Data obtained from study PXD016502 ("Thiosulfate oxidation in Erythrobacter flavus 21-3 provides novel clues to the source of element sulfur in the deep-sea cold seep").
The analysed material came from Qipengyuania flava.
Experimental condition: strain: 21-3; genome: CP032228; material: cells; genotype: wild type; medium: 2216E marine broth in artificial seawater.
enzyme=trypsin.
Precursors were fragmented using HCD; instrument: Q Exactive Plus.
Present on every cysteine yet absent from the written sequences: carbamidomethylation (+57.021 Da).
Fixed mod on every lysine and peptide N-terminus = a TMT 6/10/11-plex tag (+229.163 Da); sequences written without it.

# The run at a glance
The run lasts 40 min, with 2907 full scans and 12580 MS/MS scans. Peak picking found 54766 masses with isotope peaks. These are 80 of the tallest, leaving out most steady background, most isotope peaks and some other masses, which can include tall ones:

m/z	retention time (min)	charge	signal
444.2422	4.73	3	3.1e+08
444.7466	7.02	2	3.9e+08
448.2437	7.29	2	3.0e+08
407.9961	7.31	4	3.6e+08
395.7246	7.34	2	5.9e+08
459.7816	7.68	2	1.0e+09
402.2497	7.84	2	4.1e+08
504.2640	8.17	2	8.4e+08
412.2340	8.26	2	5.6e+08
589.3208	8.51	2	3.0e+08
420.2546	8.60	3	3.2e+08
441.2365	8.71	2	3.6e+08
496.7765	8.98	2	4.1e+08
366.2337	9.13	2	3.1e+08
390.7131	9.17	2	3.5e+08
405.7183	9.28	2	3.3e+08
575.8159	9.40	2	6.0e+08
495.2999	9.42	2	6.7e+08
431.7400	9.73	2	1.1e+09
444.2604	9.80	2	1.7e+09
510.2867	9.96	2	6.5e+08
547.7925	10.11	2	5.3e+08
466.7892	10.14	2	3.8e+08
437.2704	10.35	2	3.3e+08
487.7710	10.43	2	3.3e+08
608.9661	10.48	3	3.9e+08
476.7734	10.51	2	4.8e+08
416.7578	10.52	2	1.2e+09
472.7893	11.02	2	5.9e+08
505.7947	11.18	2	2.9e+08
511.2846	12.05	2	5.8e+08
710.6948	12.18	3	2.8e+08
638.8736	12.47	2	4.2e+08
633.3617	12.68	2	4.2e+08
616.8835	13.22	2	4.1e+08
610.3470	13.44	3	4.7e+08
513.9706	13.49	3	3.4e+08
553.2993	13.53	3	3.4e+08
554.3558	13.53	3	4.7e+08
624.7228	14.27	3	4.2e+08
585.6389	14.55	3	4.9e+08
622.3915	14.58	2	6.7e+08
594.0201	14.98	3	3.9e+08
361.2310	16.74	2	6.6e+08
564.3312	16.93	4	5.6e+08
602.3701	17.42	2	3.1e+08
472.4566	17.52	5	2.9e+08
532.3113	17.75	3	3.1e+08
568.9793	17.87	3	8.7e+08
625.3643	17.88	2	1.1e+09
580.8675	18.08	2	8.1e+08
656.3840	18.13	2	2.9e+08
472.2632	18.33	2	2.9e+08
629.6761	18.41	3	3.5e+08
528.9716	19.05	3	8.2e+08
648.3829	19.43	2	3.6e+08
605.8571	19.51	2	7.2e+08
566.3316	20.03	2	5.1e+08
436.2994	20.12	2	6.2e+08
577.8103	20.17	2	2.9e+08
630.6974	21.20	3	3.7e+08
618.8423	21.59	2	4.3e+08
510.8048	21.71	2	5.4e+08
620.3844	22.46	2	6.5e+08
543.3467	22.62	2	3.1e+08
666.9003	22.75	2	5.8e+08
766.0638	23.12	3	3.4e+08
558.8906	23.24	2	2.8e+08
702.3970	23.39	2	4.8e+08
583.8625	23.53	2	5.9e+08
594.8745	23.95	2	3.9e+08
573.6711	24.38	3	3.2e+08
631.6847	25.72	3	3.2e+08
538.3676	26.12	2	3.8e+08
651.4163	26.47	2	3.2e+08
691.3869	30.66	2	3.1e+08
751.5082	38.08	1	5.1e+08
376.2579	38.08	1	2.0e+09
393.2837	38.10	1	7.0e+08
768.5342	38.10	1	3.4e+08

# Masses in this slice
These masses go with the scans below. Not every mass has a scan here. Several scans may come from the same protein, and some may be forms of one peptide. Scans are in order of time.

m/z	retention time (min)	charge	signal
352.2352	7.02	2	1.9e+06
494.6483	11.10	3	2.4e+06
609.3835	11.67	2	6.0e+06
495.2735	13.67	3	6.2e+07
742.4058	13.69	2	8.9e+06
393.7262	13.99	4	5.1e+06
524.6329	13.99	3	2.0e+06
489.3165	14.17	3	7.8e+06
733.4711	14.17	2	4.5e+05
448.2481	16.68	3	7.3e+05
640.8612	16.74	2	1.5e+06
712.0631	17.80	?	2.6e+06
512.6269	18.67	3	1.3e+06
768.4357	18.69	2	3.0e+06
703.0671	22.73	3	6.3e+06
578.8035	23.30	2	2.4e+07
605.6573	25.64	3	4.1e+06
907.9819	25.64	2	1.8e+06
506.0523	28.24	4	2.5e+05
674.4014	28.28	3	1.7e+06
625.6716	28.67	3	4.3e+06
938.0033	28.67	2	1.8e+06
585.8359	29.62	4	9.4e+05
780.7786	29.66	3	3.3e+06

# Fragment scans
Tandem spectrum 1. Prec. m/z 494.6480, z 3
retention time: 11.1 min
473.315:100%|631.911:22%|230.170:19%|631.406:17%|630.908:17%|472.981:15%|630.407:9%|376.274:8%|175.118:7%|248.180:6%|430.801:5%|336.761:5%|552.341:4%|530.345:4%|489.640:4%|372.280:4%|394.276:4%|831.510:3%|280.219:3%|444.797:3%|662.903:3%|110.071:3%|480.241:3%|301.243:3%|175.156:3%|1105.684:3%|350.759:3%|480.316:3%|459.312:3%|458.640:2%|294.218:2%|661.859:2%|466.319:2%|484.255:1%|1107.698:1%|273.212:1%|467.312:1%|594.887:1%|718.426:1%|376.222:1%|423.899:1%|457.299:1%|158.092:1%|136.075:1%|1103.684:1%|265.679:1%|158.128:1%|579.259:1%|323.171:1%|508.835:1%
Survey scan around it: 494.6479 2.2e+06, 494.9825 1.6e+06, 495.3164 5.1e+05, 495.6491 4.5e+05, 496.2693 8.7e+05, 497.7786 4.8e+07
Fragment ions:
- intact tag, 230.17
- b1++, 294.22
- b2++, 350.76
- y1, 376.27
- b3++, 394.28
- b4++, 444.80
- y2-CH4SO, 459.31
- parent-CH4SO+++, 473.32
- b5++, 480.32
- y3-CH4SO, 530.35
- y5-CH4SO, 718.43
- y6-CH4SO, 831.51
What it could be: {"KLSTAM[Oxidation]K": "90%"}
Protein: ATP-dependent Clp protease ATP-binding subunit ClpA (clpA, A0A5P6NAW6, Qipengyuania flava)

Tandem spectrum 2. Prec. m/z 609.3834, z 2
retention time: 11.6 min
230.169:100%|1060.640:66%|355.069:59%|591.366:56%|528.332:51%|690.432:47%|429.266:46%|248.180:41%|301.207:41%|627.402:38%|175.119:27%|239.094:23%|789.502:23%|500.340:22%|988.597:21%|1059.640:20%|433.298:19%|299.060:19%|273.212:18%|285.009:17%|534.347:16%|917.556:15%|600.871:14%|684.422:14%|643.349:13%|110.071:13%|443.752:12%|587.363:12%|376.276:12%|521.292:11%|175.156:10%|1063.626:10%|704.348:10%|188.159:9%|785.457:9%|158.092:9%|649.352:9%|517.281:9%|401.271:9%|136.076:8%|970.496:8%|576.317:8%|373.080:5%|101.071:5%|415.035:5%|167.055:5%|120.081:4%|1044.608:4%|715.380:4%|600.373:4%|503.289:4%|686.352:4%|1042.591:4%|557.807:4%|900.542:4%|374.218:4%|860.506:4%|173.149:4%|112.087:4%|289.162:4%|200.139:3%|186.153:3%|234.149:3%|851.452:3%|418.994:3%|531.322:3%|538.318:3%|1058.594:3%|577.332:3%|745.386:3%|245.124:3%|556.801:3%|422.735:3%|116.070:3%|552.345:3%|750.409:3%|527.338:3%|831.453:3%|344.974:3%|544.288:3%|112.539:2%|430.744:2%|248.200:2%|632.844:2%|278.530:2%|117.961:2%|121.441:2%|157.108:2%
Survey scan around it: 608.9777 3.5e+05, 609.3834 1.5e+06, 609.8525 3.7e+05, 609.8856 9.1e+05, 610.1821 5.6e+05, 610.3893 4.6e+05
Fragment ions: nothing assigned
What it could be: no reliable match

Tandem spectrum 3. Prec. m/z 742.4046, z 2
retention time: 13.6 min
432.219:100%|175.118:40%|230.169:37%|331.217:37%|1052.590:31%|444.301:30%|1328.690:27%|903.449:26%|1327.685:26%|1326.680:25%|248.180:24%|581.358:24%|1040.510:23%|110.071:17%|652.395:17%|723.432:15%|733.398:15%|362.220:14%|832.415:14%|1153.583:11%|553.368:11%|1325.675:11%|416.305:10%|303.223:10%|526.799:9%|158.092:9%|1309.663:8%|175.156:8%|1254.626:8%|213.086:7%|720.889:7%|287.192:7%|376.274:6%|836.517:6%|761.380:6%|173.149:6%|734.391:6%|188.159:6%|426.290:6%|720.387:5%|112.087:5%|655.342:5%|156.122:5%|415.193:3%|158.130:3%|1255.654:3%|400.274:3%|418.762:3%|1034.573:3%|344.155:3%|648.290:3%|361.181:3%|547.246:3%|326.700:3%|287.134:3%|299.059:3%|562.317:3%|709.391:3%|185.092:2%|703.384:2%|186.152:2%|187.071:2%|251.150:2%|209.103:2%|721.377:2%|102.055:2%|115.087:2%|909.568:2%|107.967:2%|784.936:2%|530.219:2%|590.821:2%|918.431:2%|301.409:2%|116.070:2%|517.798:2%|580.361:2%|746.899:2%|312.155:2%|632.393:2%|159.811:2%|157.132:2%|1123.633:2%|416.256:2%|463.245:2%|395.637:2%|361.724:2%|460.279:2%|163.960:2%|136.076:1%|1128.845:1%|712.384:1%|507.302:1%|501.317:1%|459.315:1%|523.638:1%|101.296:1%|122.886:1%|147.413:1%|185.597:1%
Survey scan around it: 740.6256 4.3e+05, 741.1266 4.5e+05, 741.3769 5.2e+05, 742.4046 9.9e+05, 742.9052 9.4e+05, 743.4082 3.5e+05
Fragment ions:
- Imm-E, 102.06
- Imm-H, 110.07
- Imm-R-NH3, 112.09
- y1-NH3, 158.09
- y1, 175.12
- internal-DA, 187.07
- internal-HA, 209.10
- intact tag, 230.17
- internal-LH, 251.15
- y2-NH3, 287.13
- a1, 303.22
- b1, 331.22
- y3-NH3, 344.16
- y3, 361.18
- y4-NH3, 415.19
- a2, 416.31
- b6++, 418.76
- b2-H2O, 426.29
- y4, 432.22
- b2, 444.30
- b7-H2O++, 460.28
- b8-H2O++, 517.80
- b8++, 526.80
- y5-NH3, 530.22
- y5, 547.25
- a3, 553.37
- b9++, 562.32
- b3, 581.36
- b10++, 590.82
- y6, 648.29
- b4, 652.40
- b5, 723.43
- parent-H2O++, 733.40
- y7, 761.38
- y8, 832.42
- b6, 836.52
- y9, 903.45
- b8-H2O, 1034.57
- y10, 1040.51
- b8, 1052.59
- b9, 1123.63
- y11, 1153.58
What it could be: {"TLHAALTDAGER": "99%"}
Protein: ATP-dependent Clp protease ATP-binding subunit ClpA (clpA, A0A5P6NAW6, Qipengyuania flava)

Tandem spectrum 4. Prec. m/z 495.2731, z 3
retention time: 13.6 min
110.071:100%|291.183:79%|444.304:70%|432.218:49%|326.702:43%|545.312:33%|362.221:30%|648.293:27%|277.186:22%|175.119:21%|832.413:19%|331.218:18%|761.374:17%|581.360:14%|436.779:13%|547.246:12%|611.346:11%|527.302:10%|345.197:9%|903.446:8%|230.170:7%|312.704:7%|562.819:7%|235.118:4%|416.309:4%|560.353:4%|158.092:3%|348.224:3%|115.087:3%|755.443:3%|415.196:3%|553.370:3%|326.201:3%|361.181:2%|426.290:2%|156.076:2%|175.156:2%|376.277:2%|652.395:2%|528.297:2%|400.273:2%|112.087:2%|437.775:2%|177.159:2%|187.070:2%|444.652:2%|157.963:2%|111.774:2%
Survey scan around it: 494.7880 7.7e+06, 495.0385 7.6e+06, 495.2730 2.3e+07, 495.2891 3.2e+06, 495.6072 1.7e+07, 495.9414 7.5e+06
The same neutral mass as scan 3, at another charge and at about the same time. Shared peaks include scan 3's y1, y3, y4, y5, y6, y7, y8 and y9.
Fragment ions:
- Imm-H, 110.07
- Imm-R-NH3, 112.09
- y1-NH3, 158.09
- y1, 175.12
- internal-DA, 187.07
- intact tag, 230.17
- b3++, 291.18
- b4++, 326.70
- b1, 331.22
- y3, 361.18
- b5++, 362.22
- y4-NH3, 415.20
- a2, 416.31
- b2-H2O, 426.29
- y4, 432.22
- b2, 444.30
- y5, 547.25
- a3, 553.37
- b3, 581.36
- y6, 648.29
- b4, 652.40
- y7, 761.37
- y8, 832.41
- y9, 903.45
What it could be: {"TLHAALTDAGER": "99%"}
Protein: ATP-dependent Clp protease ATP-binding subunit ClpA (clpA, A0A5P6NAW6, Qipengyuania flava)

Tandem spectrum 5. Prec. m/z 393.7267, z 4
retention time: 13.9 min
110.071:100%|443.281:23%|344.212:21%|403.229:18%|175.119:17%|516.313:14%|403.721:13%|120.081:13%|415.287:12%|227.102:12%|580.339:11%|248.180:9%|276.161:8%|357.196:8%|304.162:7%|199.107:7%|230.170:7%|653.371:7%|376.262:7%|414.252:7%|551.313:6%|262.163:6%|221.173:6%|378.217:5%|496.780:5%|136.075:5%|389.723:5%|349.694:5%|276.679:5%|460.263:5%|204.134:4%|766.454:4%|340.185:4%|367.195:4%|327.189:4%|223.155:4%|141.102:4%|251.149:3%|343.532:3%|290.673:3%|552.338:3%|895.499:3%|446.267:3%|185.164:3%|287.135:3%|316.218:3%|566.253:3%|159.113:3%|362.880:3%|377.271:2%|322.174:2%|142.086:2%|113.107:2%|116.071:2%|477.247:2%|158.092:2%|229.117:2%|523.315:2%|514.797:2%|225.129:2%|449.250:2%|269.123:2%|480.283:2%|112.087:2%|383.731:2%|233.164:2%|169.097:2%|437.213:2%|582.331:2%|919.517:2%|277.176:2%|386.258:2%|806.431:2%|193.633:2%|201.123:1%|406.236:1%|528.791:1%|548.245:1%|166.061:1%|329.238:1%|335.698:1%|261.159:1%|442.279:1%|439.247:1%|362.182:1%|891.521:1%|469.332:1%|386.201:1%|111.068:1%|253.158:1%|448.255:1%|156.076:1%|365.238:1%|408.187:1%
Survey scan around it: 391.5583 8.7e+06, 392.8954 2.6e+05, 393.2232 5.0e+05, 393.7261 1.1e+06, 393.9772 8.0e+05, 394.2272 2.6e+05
Fragment ions:
- Imm-H, 110.07
- Imm-R-NH3, 112.09
- y1-NH3, 158.09
- y1, 175.12
- internal-PE-CO, 199.11
- internal-VE-CO, 201.12
- internal-LH-CO, 223.16
- internal-PE, 227.10
- internal-VE, 229.12
- intact tag, 230.17
- internal-LH, 251.15
- y2-NH3, 287.14
- b3++, 290.67
- y2, 304.16
- a1, 316.22
- internal-PEL-H2O, 322.17
- y5++, 327.19
- internal-PEL, 340.19
- b1, 344.21
- y6++, 383.73
- y3-NH3, 386.20
- y3, 403.23
- b5++, 403.72
- a2, 415.29
- y7-H2O++, 439.25
- b2, 443.28
- y7++, 448.26
- b6++, 460.26
- internal-HPEL, 477.25
- y8++, 496.78
- y4, 516.31
- b7++, 528.79
- b3, 580.34
- y5, 653.37
- y6, 766.45
- b5, 806.43
- a6, 891.52
- y7, 895.50
- b6, 919.52
What it could be: {"NVHPELHLVER": "99%"}
Protein: VIT family protein (D0Y83_05620, A0A5P6N9W7, Qipengyuania flava)

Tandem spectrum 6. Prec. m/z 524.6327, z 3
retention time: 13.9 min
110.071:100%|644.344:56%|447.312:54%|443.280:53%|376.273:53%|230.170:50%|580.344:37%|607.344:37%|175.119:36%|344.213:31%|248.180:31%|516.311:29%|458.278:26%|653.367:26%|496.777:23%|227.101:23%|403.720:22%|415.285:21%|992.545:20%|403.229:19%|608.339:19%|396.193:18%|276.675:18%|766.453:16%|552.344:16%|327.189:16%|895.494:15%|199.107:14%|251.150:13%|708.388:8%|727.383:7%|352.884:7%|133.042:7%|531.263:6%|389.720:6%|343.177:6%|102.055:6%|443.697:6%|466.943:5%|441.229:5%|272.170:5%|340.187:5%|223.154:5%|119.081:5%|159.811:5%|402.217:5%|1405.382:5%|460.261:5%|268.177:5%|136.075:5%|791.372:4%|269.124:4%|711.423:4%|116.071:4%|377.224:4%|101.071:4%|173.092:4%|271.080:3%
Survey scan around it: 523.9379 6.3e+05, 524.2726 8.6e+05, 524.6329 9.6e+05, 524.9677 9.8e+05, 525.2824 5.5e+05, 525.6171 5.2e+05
The same neutral mass as scan 5, in a different charge state and at about the same time. Recurring here: scan 5's y1, y3, y4, y5, y5++, y6, y7 and y8++.
Fragment ions:
- Imm-E, 102.06
- Imm-H, 110.07
- y1, 175.12
- internal-PE-CO, 199.11
- internal-LH-CO, 223.15
- internal-PE, 227.10
- intact tag, 230.17
- internal-LH, 251.15
- y5++, 327.19
- internal-PEL, 340.19
- b1, 344.21
- y3, 403.23
- b5++, 403.72
- a2, 415.29
- b2, 443.28
- b6++, 460.26
- y8++, 496.78
- y4, 516.31
- a3, 552.34
- y5, 653.37
- y6, 766.45
- y7, 895.49
- y8, 992.55
What it could be: {"NVHPELHLVER": "99%"}
Protein: VIT family protein (D0Y83_05620, A0A5P6N9W7, Qipengyuania flava)
Probably co-isolated: LDADM[Oxidation]ATCAK, 3+, precursor 523.94. Ions: y1 376.27, y2 447.31, b2 458.28, y3 607.34, b4 644.34, y4 708.39, b5 791.37

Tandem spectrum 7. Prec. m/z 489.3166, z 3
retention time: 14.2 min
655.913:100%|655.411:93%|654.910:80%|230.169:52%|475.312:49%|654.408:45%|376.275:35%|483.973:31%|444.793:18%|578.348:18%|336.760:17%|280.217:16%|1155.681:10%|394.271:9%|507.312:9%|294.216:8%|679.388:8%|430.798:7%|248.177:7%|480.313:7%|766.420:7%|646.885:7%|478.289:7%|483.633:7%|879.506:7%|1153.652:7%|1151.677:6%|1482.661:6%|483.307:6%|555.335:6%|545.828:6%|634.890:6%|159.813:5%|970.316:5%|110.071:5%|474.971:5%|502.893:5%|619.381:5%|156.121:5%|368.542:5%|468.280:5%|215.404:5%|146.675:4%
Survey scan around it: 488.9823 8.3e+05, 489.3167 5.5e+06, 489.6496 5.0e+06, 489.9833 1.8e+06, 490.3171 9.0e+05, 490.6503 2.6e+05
Against scan 1, this peptide measures about 15.99 Da lighter. The peaks in common include that scan's b1++, b3++, b4++, b5++ and y1.
Fragment ions:
- intact tag, 230.17
- b1++, 294.22
- y1, 376.28
- b3++, 394.27
- b4++, 444.79
- b5++, 480.31
- parent-H2O+++, 483.31
- parent-NH3+++, 483.63
- y2, 507.31
- b6++, 545.83
- y3, 578.35
- y4, 679.39
- y5, 766.42
- y6, 879.51
What it could be: {"KLSTAMK": "99%"}
Protein: ATP-dependent Clp protease ATP-binding subunit ClpA (clpA, A0A5P6NAW6, Qipengyuania flava)

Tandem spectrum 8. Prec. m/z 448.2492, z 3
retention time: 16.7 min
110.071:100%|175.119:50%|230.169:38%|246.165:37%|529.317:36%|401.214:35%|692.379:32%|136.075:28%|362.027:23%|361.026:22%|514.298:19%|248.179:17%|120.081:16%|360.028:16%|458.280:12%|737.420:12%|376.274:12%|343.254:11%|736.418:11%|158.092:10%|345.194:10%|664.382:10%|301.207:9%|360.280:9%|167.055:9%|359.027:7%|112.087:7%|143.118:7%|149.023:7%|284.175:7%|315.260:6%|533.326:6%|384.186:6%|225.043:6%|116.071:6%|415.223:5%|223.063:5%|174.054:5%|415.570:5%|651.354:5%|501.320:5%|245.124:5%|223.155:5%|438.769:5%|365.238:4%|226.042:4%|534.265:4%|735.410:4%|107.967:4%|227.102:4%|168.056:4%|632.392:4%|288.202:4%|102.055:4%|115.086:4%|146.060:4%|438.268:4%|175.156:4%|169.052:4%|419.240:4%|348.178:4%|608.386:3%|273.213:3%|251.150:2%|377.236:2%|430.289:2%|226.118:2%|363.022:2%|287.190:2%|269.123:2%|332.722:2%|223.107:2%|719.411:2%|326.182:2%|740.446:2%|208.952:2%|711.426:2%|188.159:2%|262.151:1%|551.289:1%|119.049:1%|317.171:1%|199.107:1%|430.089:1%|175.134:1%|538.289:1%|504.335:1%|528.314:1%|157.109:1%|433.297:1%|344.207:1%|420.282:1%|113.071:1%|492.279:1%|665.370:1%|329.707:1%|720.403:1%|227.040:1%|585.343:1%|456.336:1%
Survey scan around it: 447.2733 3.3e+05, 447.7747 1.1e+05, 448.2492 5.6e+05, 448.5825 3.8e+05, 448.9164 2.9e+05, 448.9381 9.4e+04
Fragment ions:
- Imm-E, 102.06
- Imm-H, 110.07
- Imm-R-NH3, 112.09
- Imm-Y, 136.08
- y1-H2O, 157.11
- y1-NH3, 158.09
- y1, 175.12
- internal-PE-CO, 199.11
- internal-HL-CO, 223.16
- internal-PE, 227.10
- intact tag, 230.17
- internal-HL, 251.15
- y5++, 326.18
- b1, 345.19
- y3-NH3, 384.19
- y3, 401.21
- b5++, 415.22
- a2, 430.29
- b2, 458.28
- a3, 501.32
- y4, 514.30
- b3, 529.32
- y5, 651.35
- a4, 664.38
- b4, 692.38
What it could be: {"DLAYHLPER": "99%"}
Protein: ATP-dependent DNA helicase RecG (EKJ_15250, A0A3T1CII9, Qipengyuania flava)

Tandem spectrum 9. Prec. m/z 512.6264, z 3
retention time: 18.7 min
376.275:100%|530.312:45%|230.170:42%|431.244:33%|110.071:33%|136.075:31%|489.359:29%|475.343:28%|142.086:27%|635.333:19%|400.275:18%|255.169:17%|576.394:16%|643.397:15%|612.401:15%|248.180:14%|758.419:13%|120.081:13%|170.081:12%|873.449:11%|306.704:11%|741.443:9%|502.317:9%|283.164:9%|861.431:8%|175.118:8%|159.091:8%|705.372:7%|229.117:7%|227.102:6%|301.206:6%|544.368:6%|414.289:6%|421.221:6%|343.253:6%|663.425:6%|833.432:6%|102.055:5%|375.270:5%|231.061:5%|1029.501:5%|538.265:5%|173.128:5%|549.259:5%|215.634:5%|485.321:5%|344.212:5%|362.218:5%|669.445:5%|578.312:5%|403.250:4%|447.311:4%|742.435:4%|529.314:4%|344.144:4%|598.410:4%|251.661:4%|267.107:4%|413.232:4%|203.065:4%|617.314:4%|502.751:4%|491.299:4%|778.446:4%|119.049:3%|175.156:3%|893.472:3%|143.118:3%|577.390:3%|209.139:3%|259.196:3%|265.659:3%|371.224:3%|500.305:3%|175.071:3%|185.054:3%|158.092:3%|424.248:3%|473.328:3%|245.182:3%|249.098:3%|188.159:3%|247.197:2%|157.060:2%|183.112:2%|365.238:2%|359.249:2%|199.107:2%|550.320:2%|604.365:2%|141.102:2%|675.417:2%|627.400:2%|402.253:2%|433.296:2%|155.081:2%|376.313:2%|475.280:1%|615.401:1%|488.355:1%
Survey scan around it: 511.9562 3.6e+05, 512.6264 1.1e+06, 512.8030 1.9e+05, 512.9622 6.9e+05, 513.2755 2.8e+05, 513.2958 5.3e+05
Fragment ions:
- intact tag, 230.17
- y2++, 245.18
- internal-LDD, 344.14
- b1, 344.21
- y1-NH3, 359.25
- y1, 376.28
- a2, 403.25
- b2-H2O, 413.23
- b2, 431.24
- y2, 489.36
- a3, 502.32
- b3, 530.31
- y3, 576.39
- a4, 615.40
- b4, 643.40
- y4, 663.43
- b5, 758.42
- y5, 778.45
- b6, 873.45
- y6, 893.47
- b8-H2O, 1029.50
What it could be: {"NSVLDDSSLK": "99%"}
Protein: LysR family transcriptional regulator (D0Y83_09350, A0A5P6NBQ6, Qipengyuania flava)

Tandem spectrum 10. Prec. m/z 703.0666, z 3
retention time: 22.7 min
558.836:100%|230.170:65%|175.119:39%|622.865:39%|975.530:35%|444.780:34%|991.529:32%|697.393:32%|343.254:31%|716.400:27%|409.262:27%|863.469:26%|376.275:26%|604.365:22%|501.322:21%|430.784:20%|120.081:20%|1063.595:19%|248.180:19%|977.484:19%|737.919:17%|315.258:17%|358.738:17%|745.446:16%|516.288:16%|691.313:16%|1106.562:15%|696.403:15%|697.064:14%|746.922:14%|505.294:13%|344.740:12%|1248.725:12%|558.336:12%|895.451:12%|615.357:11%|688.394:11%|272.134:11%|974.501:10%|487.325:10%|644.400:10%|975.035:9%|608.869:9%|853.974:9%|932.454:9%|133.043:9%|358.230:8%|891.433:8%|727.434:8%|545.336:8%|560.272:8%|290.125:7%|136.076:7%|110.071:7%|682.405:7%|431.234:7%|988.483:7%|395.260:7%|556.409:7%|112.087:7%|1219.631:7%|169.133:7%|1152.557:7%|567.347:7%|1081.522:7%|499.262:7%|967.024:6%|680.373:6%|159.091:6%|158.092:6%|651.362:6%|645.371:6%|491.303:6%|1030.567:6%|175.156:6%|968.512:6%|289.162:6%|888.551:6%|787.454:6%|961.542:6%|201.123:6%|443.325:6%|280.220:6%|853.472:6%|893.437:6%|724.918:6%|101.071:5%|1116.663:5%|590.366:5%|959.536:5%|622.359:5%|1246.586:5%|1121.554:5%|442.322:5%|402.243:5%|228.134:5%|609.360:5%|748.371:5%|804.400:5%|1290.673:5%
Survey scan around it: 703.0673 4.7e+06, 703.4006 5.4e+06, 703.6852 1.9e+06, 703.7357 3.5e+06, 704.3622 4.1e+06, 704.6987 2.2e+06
Fragment ions:
- Imm-Q, 101.07
- Imm-R-NH3, 112.09
- Imm-F, 120.08
- y1-NH3, 158.09
- y1, 175.12
- internal-TV, 201.12
- internal-NL, 228.13
- intact tag, 230.17
- y2-NH3, 272.13
- y2, 289.16
- b2++, 358.74
- y3, 402.24
- b3++, 409.26
- b4++, 444.78
- y4-NH3, 499.26
- b5++, 501.32
- y4, 516.29
- b6++, 558.84
- y5, 615.36
- b7++, 622.87
- b8++, 696.40
- parent-H2O+++, 697.06
- parent-NH3+++, 697.39
- y6, 716.40
- b9-H2O++, 737.92
- b9++, 746.92
- b10-H2O++, 787.45
- b11++, 853.47
- b11++ iso1, 853.97
- y7, 863.47
- b4, 888.55
- y8-NH3, 974.50
- y8, 991.53
- y9, 1106.56
- b6, 1116.66
- y10, 1219.63
- y11, 1290.67
What it could be: {"KETALDQFTVNLNR": "99%"}
Protein: ATP-dependent Clp protease ATP-binding subunit ClpA (clpA, A0A5P6NAW6, Qipengyuania flava)

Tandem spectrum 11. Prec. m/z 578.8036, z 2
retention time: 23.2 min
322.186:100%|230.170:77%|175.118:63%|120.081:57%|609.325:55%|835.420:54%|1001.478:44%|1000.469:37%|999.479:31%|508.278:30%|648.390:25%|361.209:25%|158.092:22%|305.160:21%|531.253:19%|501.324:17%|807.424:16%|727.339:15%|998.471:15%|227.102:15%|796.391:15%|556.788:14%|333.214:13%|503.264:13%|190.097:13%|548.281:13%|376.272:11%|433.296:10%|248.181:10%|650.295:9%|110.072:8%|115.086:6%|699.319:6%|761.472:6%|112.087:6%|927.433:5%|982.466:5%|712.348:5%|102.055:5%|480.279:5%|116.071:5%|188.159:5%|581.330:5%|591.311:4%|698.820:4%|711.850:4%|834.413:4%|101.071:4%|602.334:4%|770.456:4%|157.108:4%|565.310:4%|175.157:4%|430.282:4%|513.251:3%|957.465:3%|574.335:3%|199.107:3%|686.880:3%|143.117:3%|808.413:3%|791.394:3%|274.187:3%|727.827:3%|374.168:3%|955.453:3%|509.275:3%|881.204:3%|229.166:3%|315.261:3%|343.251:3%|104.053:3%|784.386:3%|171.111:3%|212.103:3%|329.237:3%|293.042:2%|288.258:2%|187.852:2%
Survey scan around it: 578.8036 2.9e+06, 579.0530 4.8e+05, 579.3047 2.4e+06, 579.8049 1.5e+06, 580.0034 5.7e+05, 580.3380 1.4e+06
Fragment ions:
- Imm-E, 102.06
- Imm-M, 104.05
- Imm-R-NH3, 112.09
- Imm-F, 120.08
- y1-H2O, 157.11
- y1-NH3, 158.09
- internal-TP-CO, 171.11
- y1, 175.12
- internal-TP, 199.11
- internal-PE, 227.10
- intact tag, 230.17
- y2-NH3, 305.16
- y2, 322.19
- a1, 333.21
- b1, 361.21
- internal-PEF, 374.17
- a2, 480.28
- b2, 508.28
- y4-NH3, 531.25
- y4, 548.28
- a3, 581.33
- b3-H2O, 591.31
- b3, 609.33
- y6, 796.39
- a5, 807.42
- b5, 835.42
What it could be: {"MFTPEFR": "95%"}
Protein: ATP-dependent Clp protease ATP-binding subunit ClpA (clpA, A0A5P6NAW6, Qipengyuania flava)

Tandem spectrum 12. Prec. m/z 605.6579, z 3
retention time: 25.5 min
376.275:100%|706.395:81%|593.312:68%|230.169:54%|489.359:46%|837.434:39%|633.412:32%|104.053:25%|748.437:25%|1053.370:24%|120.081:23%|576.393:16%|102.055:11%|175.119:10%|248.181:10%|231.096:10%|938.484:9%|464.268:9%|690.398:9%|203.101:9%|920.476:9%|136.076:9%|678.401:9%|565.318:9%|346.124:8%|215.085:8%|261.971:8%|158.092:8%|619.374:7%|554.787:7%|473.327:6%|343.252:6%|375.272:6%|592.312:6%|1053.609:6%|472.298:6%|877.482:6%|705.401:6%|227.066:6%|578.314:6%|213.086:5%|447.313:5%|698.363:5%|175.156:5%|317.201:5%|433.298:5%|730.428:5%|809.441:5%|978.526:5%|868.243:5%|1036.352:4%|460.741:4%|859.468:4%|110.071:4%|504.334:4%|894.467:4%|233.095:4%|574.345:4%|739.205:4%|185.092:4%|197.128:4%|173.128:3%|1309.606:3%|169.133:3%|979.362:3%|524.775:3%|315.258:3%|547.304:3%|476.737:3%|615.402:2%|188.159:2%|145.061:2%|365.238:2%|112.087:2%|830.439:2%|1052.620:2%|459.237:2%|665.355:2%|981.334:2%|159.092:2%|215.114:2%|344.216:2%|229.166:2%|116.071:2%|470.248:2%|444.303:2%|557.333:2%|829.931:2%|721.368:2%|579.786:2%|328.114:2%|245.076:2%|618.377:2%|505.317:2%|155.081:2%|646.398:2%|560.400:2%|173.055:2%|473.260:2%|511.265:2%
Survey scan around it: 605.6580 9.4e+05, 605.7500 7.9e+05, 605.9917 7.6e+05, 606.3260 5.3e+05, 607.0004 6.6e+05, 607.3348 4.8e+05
Fragment ions:
- Imm-E, 102.06
- Imm-M, 104.05
- Imm-F, 120.08
- internal-GS, 145.06
- internal-DG, 173.06
- internal-TE-CO, 203.10
- internal-TE-H2O, 213.09
- internal-MT-H2O, 215.09
- internal-ED-H2O, 227.07
- intact tag, 230.17
- internal-TE, 231.10
- internal-MT, 233.10
- internal-ED, 245.08
- b1, 317.20
- internal-TED-H2O, 328.11
- internal-TED, 346.12
- y1, 376.28
- b2, 464.27
- y2, 489.36
- a3, 565.32
- y3, 576.39
- b3, 593.31
- y4-H2O, 615.40
- y4, 633.41
- a4, 678.40
- b4, 706.40
- y5-H2O, 730.43
- y5, 748.44
- a5, 809.44
- b5, 837.43
- y6-H2O, 859.47
- y6, 877.48
- b6-H2O, 920.48
- b6, 938.48
- y7, 978.53
What it could be: {"SFELMTEDGSLK": "99%"}
Protein: Octaprenyl diphosphate synthase (D0Y83_08440, A0A5P6NBI6, Qipengyuania flava)

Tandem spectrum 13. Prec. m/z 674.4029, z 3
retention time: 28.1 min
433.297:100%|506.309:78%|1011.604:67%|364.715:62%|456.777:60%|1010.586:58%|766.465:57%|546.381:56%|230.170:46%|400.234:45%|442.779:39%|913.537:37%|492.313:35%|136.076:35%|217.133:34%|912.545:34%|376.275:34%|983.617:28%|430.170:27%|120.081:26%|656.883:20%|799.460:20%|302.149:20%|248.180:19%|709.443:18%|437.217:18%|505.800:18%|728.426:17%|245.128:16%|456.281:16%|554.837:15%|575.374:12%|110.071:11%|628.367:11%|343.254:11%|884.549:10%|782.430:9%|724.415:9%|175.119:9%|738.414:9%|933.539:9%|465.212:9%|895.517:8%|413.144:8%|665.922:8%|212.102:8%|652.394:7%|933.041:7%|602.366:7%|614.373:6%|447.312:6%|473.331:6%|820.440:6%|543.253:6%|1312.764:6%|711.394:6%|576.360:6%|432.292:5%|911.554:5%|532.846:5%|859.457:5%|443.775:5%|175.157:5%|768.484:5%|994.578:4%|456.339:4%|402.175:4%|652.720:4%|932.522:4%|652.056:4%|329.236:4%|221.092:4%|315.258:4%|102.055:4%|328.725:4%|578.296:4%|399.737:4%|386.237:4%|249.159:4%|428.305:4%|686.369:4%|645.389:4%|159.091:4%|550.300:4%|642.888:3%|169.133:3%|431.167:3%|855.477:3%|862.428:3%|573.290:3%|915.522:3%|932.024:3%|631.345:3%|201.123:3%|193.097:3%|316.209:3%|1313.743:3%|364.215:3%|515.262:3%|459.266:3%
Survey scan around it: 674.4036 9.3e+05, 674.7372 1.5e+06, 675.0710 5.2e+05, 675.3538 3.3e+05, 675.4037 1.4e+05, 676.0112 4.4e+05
Fragment ions:
- Imm-F, 120.08
- Imm-Y, 136.08
- internal-GY-CO, 193.10
- internal-PF-CO, 217.13
- internal-GY, 221.09
- intact tag, 230.17
- internal-PF, 245.13
- internal-PFG, 302.15
- b4++, 364.72
- y1, 376.28
- b5++, 400.23
- y2, 433.30
- b6++, 456.78
- internal-PFGY, 465.21
- y7++, 505.80
- b7++, 506.31
- y3, 546.38
- b8++, 554.84
- internal-PFGYL, 578.30
- b9++, 628.37
- b10++, 656.88
- y4, 709.44
- b4-NH3, 711.39
- b4, 728.43
- b11++, 738.41
- y5, 766.47
- b5-NH3, 782.43
- b5, 799.46
- a6, 884.55
- b6-NH3, 895.52
- b6, 912.55
- y6, 913.54
- b7-NH3, 994.58
- y7, 1010.59
- b10, 1312.76
What it could be: {"NRLDAIVPFGYLGK": "99%"}
Protein: ATP-dependent Clp protease ATP-binding subunit ClpA (clpA, A0A5P6NAW6, Qipengyuania flava)

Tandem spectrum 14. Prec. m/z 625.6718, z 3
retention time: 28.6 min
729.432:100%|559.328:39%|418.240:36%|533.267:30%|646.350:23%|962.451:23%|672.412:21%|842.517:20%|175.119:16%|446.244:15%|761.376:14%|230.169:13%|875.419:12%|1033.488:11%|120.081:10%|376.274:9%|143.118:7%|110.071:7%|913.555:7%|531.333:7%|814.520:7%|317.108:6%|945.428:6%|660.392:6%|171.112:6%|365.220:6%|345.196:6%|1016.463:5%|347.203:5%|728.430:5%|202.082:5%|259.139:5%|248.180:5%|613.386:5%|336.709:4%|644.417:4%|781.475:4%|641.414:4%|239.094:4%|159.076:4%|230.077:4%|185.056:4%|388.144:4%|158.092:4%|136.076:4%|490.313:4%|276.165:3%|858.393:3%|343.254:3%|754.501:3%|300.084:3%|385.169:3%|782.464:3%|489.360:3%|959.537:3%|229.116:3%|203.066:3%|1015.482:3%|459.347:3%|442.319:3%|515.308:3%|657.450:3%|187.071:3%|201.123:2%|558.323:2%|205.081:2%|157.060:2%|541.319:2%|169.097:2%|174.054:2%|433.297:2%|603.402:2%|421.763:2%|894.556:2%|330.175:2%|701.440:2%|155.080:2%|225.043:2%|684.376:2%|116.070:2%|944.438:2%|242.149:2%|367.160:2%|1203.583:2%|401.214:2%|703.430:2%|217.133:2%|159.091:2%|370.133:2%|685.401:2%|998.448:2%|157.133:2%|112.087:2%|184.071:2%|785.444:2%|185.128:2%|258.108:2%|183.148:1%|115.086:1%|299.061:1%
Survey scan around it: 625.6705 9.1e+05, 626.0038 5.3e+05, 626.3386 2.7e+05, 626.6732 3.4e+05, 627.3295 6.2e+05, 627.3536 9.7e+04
Fragment ions:
- Imm-R-NH3, 112.09
- internal-LG-CO, 143.12
- internal-LA-CO, 157.13
- y1-NH3, 158.09
- internal-AS, 159.08
- internal-LG, 171.11
- y1, 175.12
- internal-SN-H2O, 184.07
- internal-LA, 185.13
- internal-DA, 187.07
- internal-DI-CO, 201.12
- internal-SN, 202.08
- internal-DI, 229.12
- internal-ND, 230.08
- intact tag, 230.17
- internal-GLA, 242.15
- internal-DAA, 258.11
- y2-NH3, 259.14
- y2, 276.17
- internal-SND, 317.11
- y3-NH3, 330.18
- b1, 345.20
- y3, 347.20
- internal-ASND, 388.14
- y4-NH3, 401.21
- y4, 418.24
- b2, 446.24
- a3, 531.33
- y5, 533.27
- b3-H2O, 541.32
- b3, 559.33
- a4, 644.42
- y6, 646.35
- b4, 672.41
- a5, 701.44
- b5, 729.43
- y7, 761.38
- a6, 814.52
- b6, 842.52
- y8-NH3, 858.39
- y8, 875.42
- b7, 913.56
- y9-H2O, 944.44
- y9-NH3, 945.43
- y9, 962.45
- y10-H2O, 1015.48
- y10-NH3, 1016.46
- y10, 1033.49
- y12, 1203.58
What it could be: {"DTLLGLASNDIDAATR": "99%"}
Protein: Poly(A) polymerase (EKJ_11650, A0A3T1CHG3, Qipengyuania flava)

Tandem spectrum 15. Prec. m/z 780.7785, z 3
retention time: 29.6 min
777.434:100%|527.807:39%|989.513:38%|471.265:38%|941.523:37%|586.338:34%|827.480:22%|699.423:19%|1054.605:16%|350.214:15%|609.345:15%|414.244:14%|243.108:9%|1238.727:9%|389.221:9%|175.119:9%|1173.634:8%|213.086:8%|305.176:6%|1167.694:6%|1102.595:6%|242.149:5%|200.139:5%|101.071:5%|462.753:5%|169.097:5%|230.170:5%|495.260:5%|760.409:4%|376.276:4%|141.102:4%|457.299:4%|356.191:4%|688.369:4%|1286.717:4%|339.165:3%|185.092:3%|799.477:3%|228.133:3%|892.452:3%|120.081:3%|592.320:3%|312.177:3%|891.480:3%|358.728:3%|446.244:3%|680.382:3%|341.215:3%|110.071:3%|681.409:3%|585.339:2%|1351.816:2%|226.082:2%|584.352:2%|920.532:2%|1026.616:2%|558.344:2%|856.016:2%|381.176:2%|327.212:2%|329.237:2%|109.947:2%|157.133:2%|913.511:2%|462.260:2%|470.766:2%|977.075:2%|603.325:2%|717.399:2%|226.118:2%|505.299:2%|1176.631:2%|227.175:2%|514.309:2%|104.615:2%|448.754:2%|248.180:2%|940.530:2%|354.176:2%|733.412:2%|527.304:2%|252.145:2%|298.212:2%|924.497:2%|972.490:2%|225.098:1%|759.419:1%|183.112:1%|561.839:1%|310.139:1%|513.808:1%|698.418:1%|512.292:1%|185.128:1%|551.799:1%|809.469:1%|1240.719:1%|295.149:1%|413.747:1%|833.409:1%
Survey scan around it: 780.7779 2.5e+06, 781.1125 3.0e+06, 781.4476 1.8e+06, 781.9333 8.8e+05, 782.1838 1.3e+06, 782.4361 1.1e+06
Fragment ions:
- Imm-Q, 101.07
- Imm-H, 110.07
- internal-PA-CO, 141.10
- internal-LA-CO, 157.13
- internal-PA, 169.10
- y1, 175.12
- internal-PD-CO, 185.09
- internal-LA, 185.13
- internal-NL-CO, 200.14
- internal-PD, 213.09
- internal-LL, 227.18
- internal-NL, 228.13
- intact tag, 230.17
- internal-LQ, 242.15
- internal-QN, 243.11
- y2-NH3, 295.15
- internal-LLA, 298.21
- y5++, 305.18
- internal-PDP, 310.14
- y2, 312.18
- b1, 329.24
- internal-NLL, 341.22
- internal-LQN, 356.19
- internal-PDPA, 381.18
- y7++, 389.22
- b3, 457.30
- y9++, 495.26
- y4, 512.29
- y10++, 551.80
- a4, 558.34
- b4, 586.34
- y5-NH3, 592.32
- internal-PAPTVH, 603.33
- y5, 609.35
- y6, 680.38
- b5-H2O, 681.41
- b5, 699.42
- y7-H2O, 759.42
- y7-NH3, 760.41
- y7, 777.43
- b6-H2O, 809.47
- b6, 827.48
- b7-NH3, 924.50
- b7, 941.52
- y9-NH3, 972.49
- y9, 989.51
- a8, 1026.62
- b8, 1054.61
- y10, 1102.60
- b9, 1167.69
- y11, 1173.63
- b10, 1238.73
- y12, 1286.72
- b11, 1351.82
What it could be: {"VGAELQNLLALPDPAPTVHR": "99%"}
Protein: Poly(A) polymerase (EKJ_11650, A0A3T1CHG3, Qipengyuania flava)

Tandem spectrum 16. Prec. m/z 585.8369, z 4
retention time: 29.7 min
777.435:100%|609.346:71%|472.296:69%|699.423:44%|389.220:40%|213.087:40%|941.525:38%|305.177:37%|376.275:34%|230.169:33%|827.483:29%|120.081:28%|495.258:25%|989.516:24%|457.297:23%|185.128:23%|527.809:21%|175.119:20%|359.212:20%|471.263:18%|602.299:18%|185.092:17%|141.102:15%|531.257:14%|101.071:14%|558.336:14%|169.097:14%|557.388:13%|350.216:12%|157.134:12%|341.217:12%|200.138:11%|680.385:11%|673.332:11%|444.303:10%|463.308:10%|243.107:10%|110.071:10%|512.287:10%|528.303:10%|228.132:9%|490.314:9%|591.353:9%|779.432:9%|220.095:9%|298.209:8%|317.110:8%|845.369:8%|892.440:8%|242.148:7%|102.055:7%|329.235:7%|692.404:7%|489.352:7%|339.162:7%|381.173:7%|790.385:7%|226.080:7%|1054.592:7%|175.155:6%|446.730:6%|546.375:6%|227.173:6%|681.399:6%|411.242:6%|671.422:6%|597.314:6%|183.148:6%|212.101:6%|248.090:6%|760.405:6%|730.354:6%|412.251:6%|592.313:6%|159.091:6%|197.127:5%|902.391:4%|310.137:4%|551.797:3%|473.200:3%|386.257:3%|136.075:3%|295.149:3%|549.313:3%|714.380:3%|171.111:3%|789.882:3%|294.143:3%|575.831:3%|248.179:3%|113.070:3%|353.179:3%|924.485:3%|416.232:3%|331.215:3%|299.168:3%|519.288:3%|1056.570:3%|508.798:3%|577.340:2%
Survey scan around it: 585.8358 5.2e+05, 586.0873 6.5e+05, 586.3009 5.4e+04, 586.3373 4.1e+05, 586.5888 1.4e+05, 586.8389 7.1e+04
The same neutral mass as scan 15, at another charge and at about the same time. Shared peaks include scan 15's y5, y5++, y6, y7, y7++, y9, y9++ and y10++.
Fragment ions:
- Imm-Q, 101.07
- Imm-E, 102.06
- Imm-H, 110.07
- internal-PA-CO, 141.10
- internal-LA-CO, 157.13
- internal-PA, 169.10
- y1, 175.12
- internal-PD-CO, 185.09
- internal-LA, 185.13
- internal-NL-CO, 200.14
- internal-PD, 213.09
- internal-LL, 227.17
- internal-NL, 228.13
- intact tag, 230.17
- internal-LQ, 242.15
- internal-QN, 243.11
- y2-NH3, 295.15
- y5++, 305.18
- internal-PDP, 310.14
- b1, 329.24
- internal-NLL, 341.22
- b2, 386.26
- y7++, 389.22
- y3, 411.24
- y8++, 446.73
- b3, 457.30
- y9++, 495.26
- y4, 512.29
- y10++, 551.80
- y5-NH3, 592.31
- y5, 609.35
- y6, 680.39
- b5, 699.42
- y7-NH3, 760.41
- y7, 777.44
- b6, 827.48
- b7-NH3, 924.49
- b7, 941.53
- y9, 989.52
- b8, 1054.59
What it could be: {"VGAELQNLLALPDPAPTVHR": "99%"}
Protein: Poly(A) polymerase (EKJ_11650, A0A3T1CHG3, Qipengyuania flava)

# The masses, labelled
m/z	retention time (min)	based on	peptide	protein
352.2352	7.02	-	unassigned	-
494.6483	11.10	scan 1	KLSTAM[Oxidation]K	clpA
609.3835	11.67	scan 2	unassigned	-
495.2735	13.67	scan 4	TLHAALTDAGER	clpA
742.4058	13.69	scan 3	TLHAALTDAGER	clpA
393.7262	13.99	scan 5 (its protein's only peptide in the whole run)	NVHPELHLVER	VIT family protein (A0A5P6N9W7) (rests on one peptide)
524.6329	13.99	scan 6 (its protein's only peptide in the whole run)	NVHPELHLVER	VIT family protein (A0A5P6N9W7) (rests on one peptide)
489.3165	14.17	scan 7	KLSTAMK	clpA
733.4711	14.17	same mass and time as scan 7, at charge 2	KLSTAMK	clpA
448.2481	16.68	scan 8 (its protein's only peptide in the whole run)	DLAYHLPER	ATP-dependent DNA helicase RecG (A0A3T1CII9) (rests on one peptide)
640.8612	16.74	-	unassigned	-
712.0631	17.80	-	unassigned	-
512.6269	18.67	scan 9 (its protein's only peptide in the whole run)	NSVLDDSSLK	LysR family transcriptional regulator (A0A5P6NBQ6) (rests on one peptide)
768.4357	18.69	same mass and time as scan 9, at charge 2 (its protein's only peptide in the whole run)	NSVLDDSSLK	LysR family transcriptional regulator (A0A5P6NBQ6) (rests on one peptide)
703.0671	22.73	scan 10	KETALDQFTVNLNR	clpA
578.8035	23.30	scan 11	MFTPEFR	clpA
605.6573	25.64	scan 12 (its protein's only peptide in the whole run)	SFELMTEDGSLK	Octaprenyl diphosphate synthase (A0A5P6NBI6) (rests on one peptide)
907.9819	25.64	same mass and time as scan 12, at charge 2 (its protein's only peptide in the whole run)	SFELMTEDGSLK	Octaprenyl diphosphate synthase (A0A5P6NBI6) (rests on one peptide)
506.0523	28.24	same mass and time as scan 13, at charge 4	NRLDAIVPFGYLGK	clpA
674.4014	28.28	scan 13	NRLDAIVPFGYLGK	clpA
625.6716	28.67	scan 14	DTLLGLASNDIDAATR	Poly(A) polymerase (A0A3T1CHG3)
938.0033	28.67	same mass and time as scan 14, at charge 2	DTLLGLASNDIDAATR	Poly(A) polymerase (A0A3T1CHG3)
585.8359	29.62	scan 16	VGAELQNLLALPDPAPTVHR	Poly(A) polymerase (A0A3T1CHG3)
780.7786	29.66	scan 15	VGAELQNLLALPDPAPTVHR	Poly(A) polymerase (A0A3T1CHG3)

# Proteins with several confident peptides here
- Scans 1, 3, 4, 7, 10, 11 and 13: 5 peptides of ATP-dependent Clp protease ATP-binding subunit ClpA (clpA, A0A5P6NAW6, Qipengyuania flava). These scans cover residues 11-22, 175-188, 479-485 and 645-665 of its 795 residues.
- Scans 14, 15 and 16: 2 peptides of Poly(A) polymerase (EKJ_11650, A0A3T1CHG3, Qipengyuania flava). These scans cover residues 37-52 and 204-223 of its 392 residues.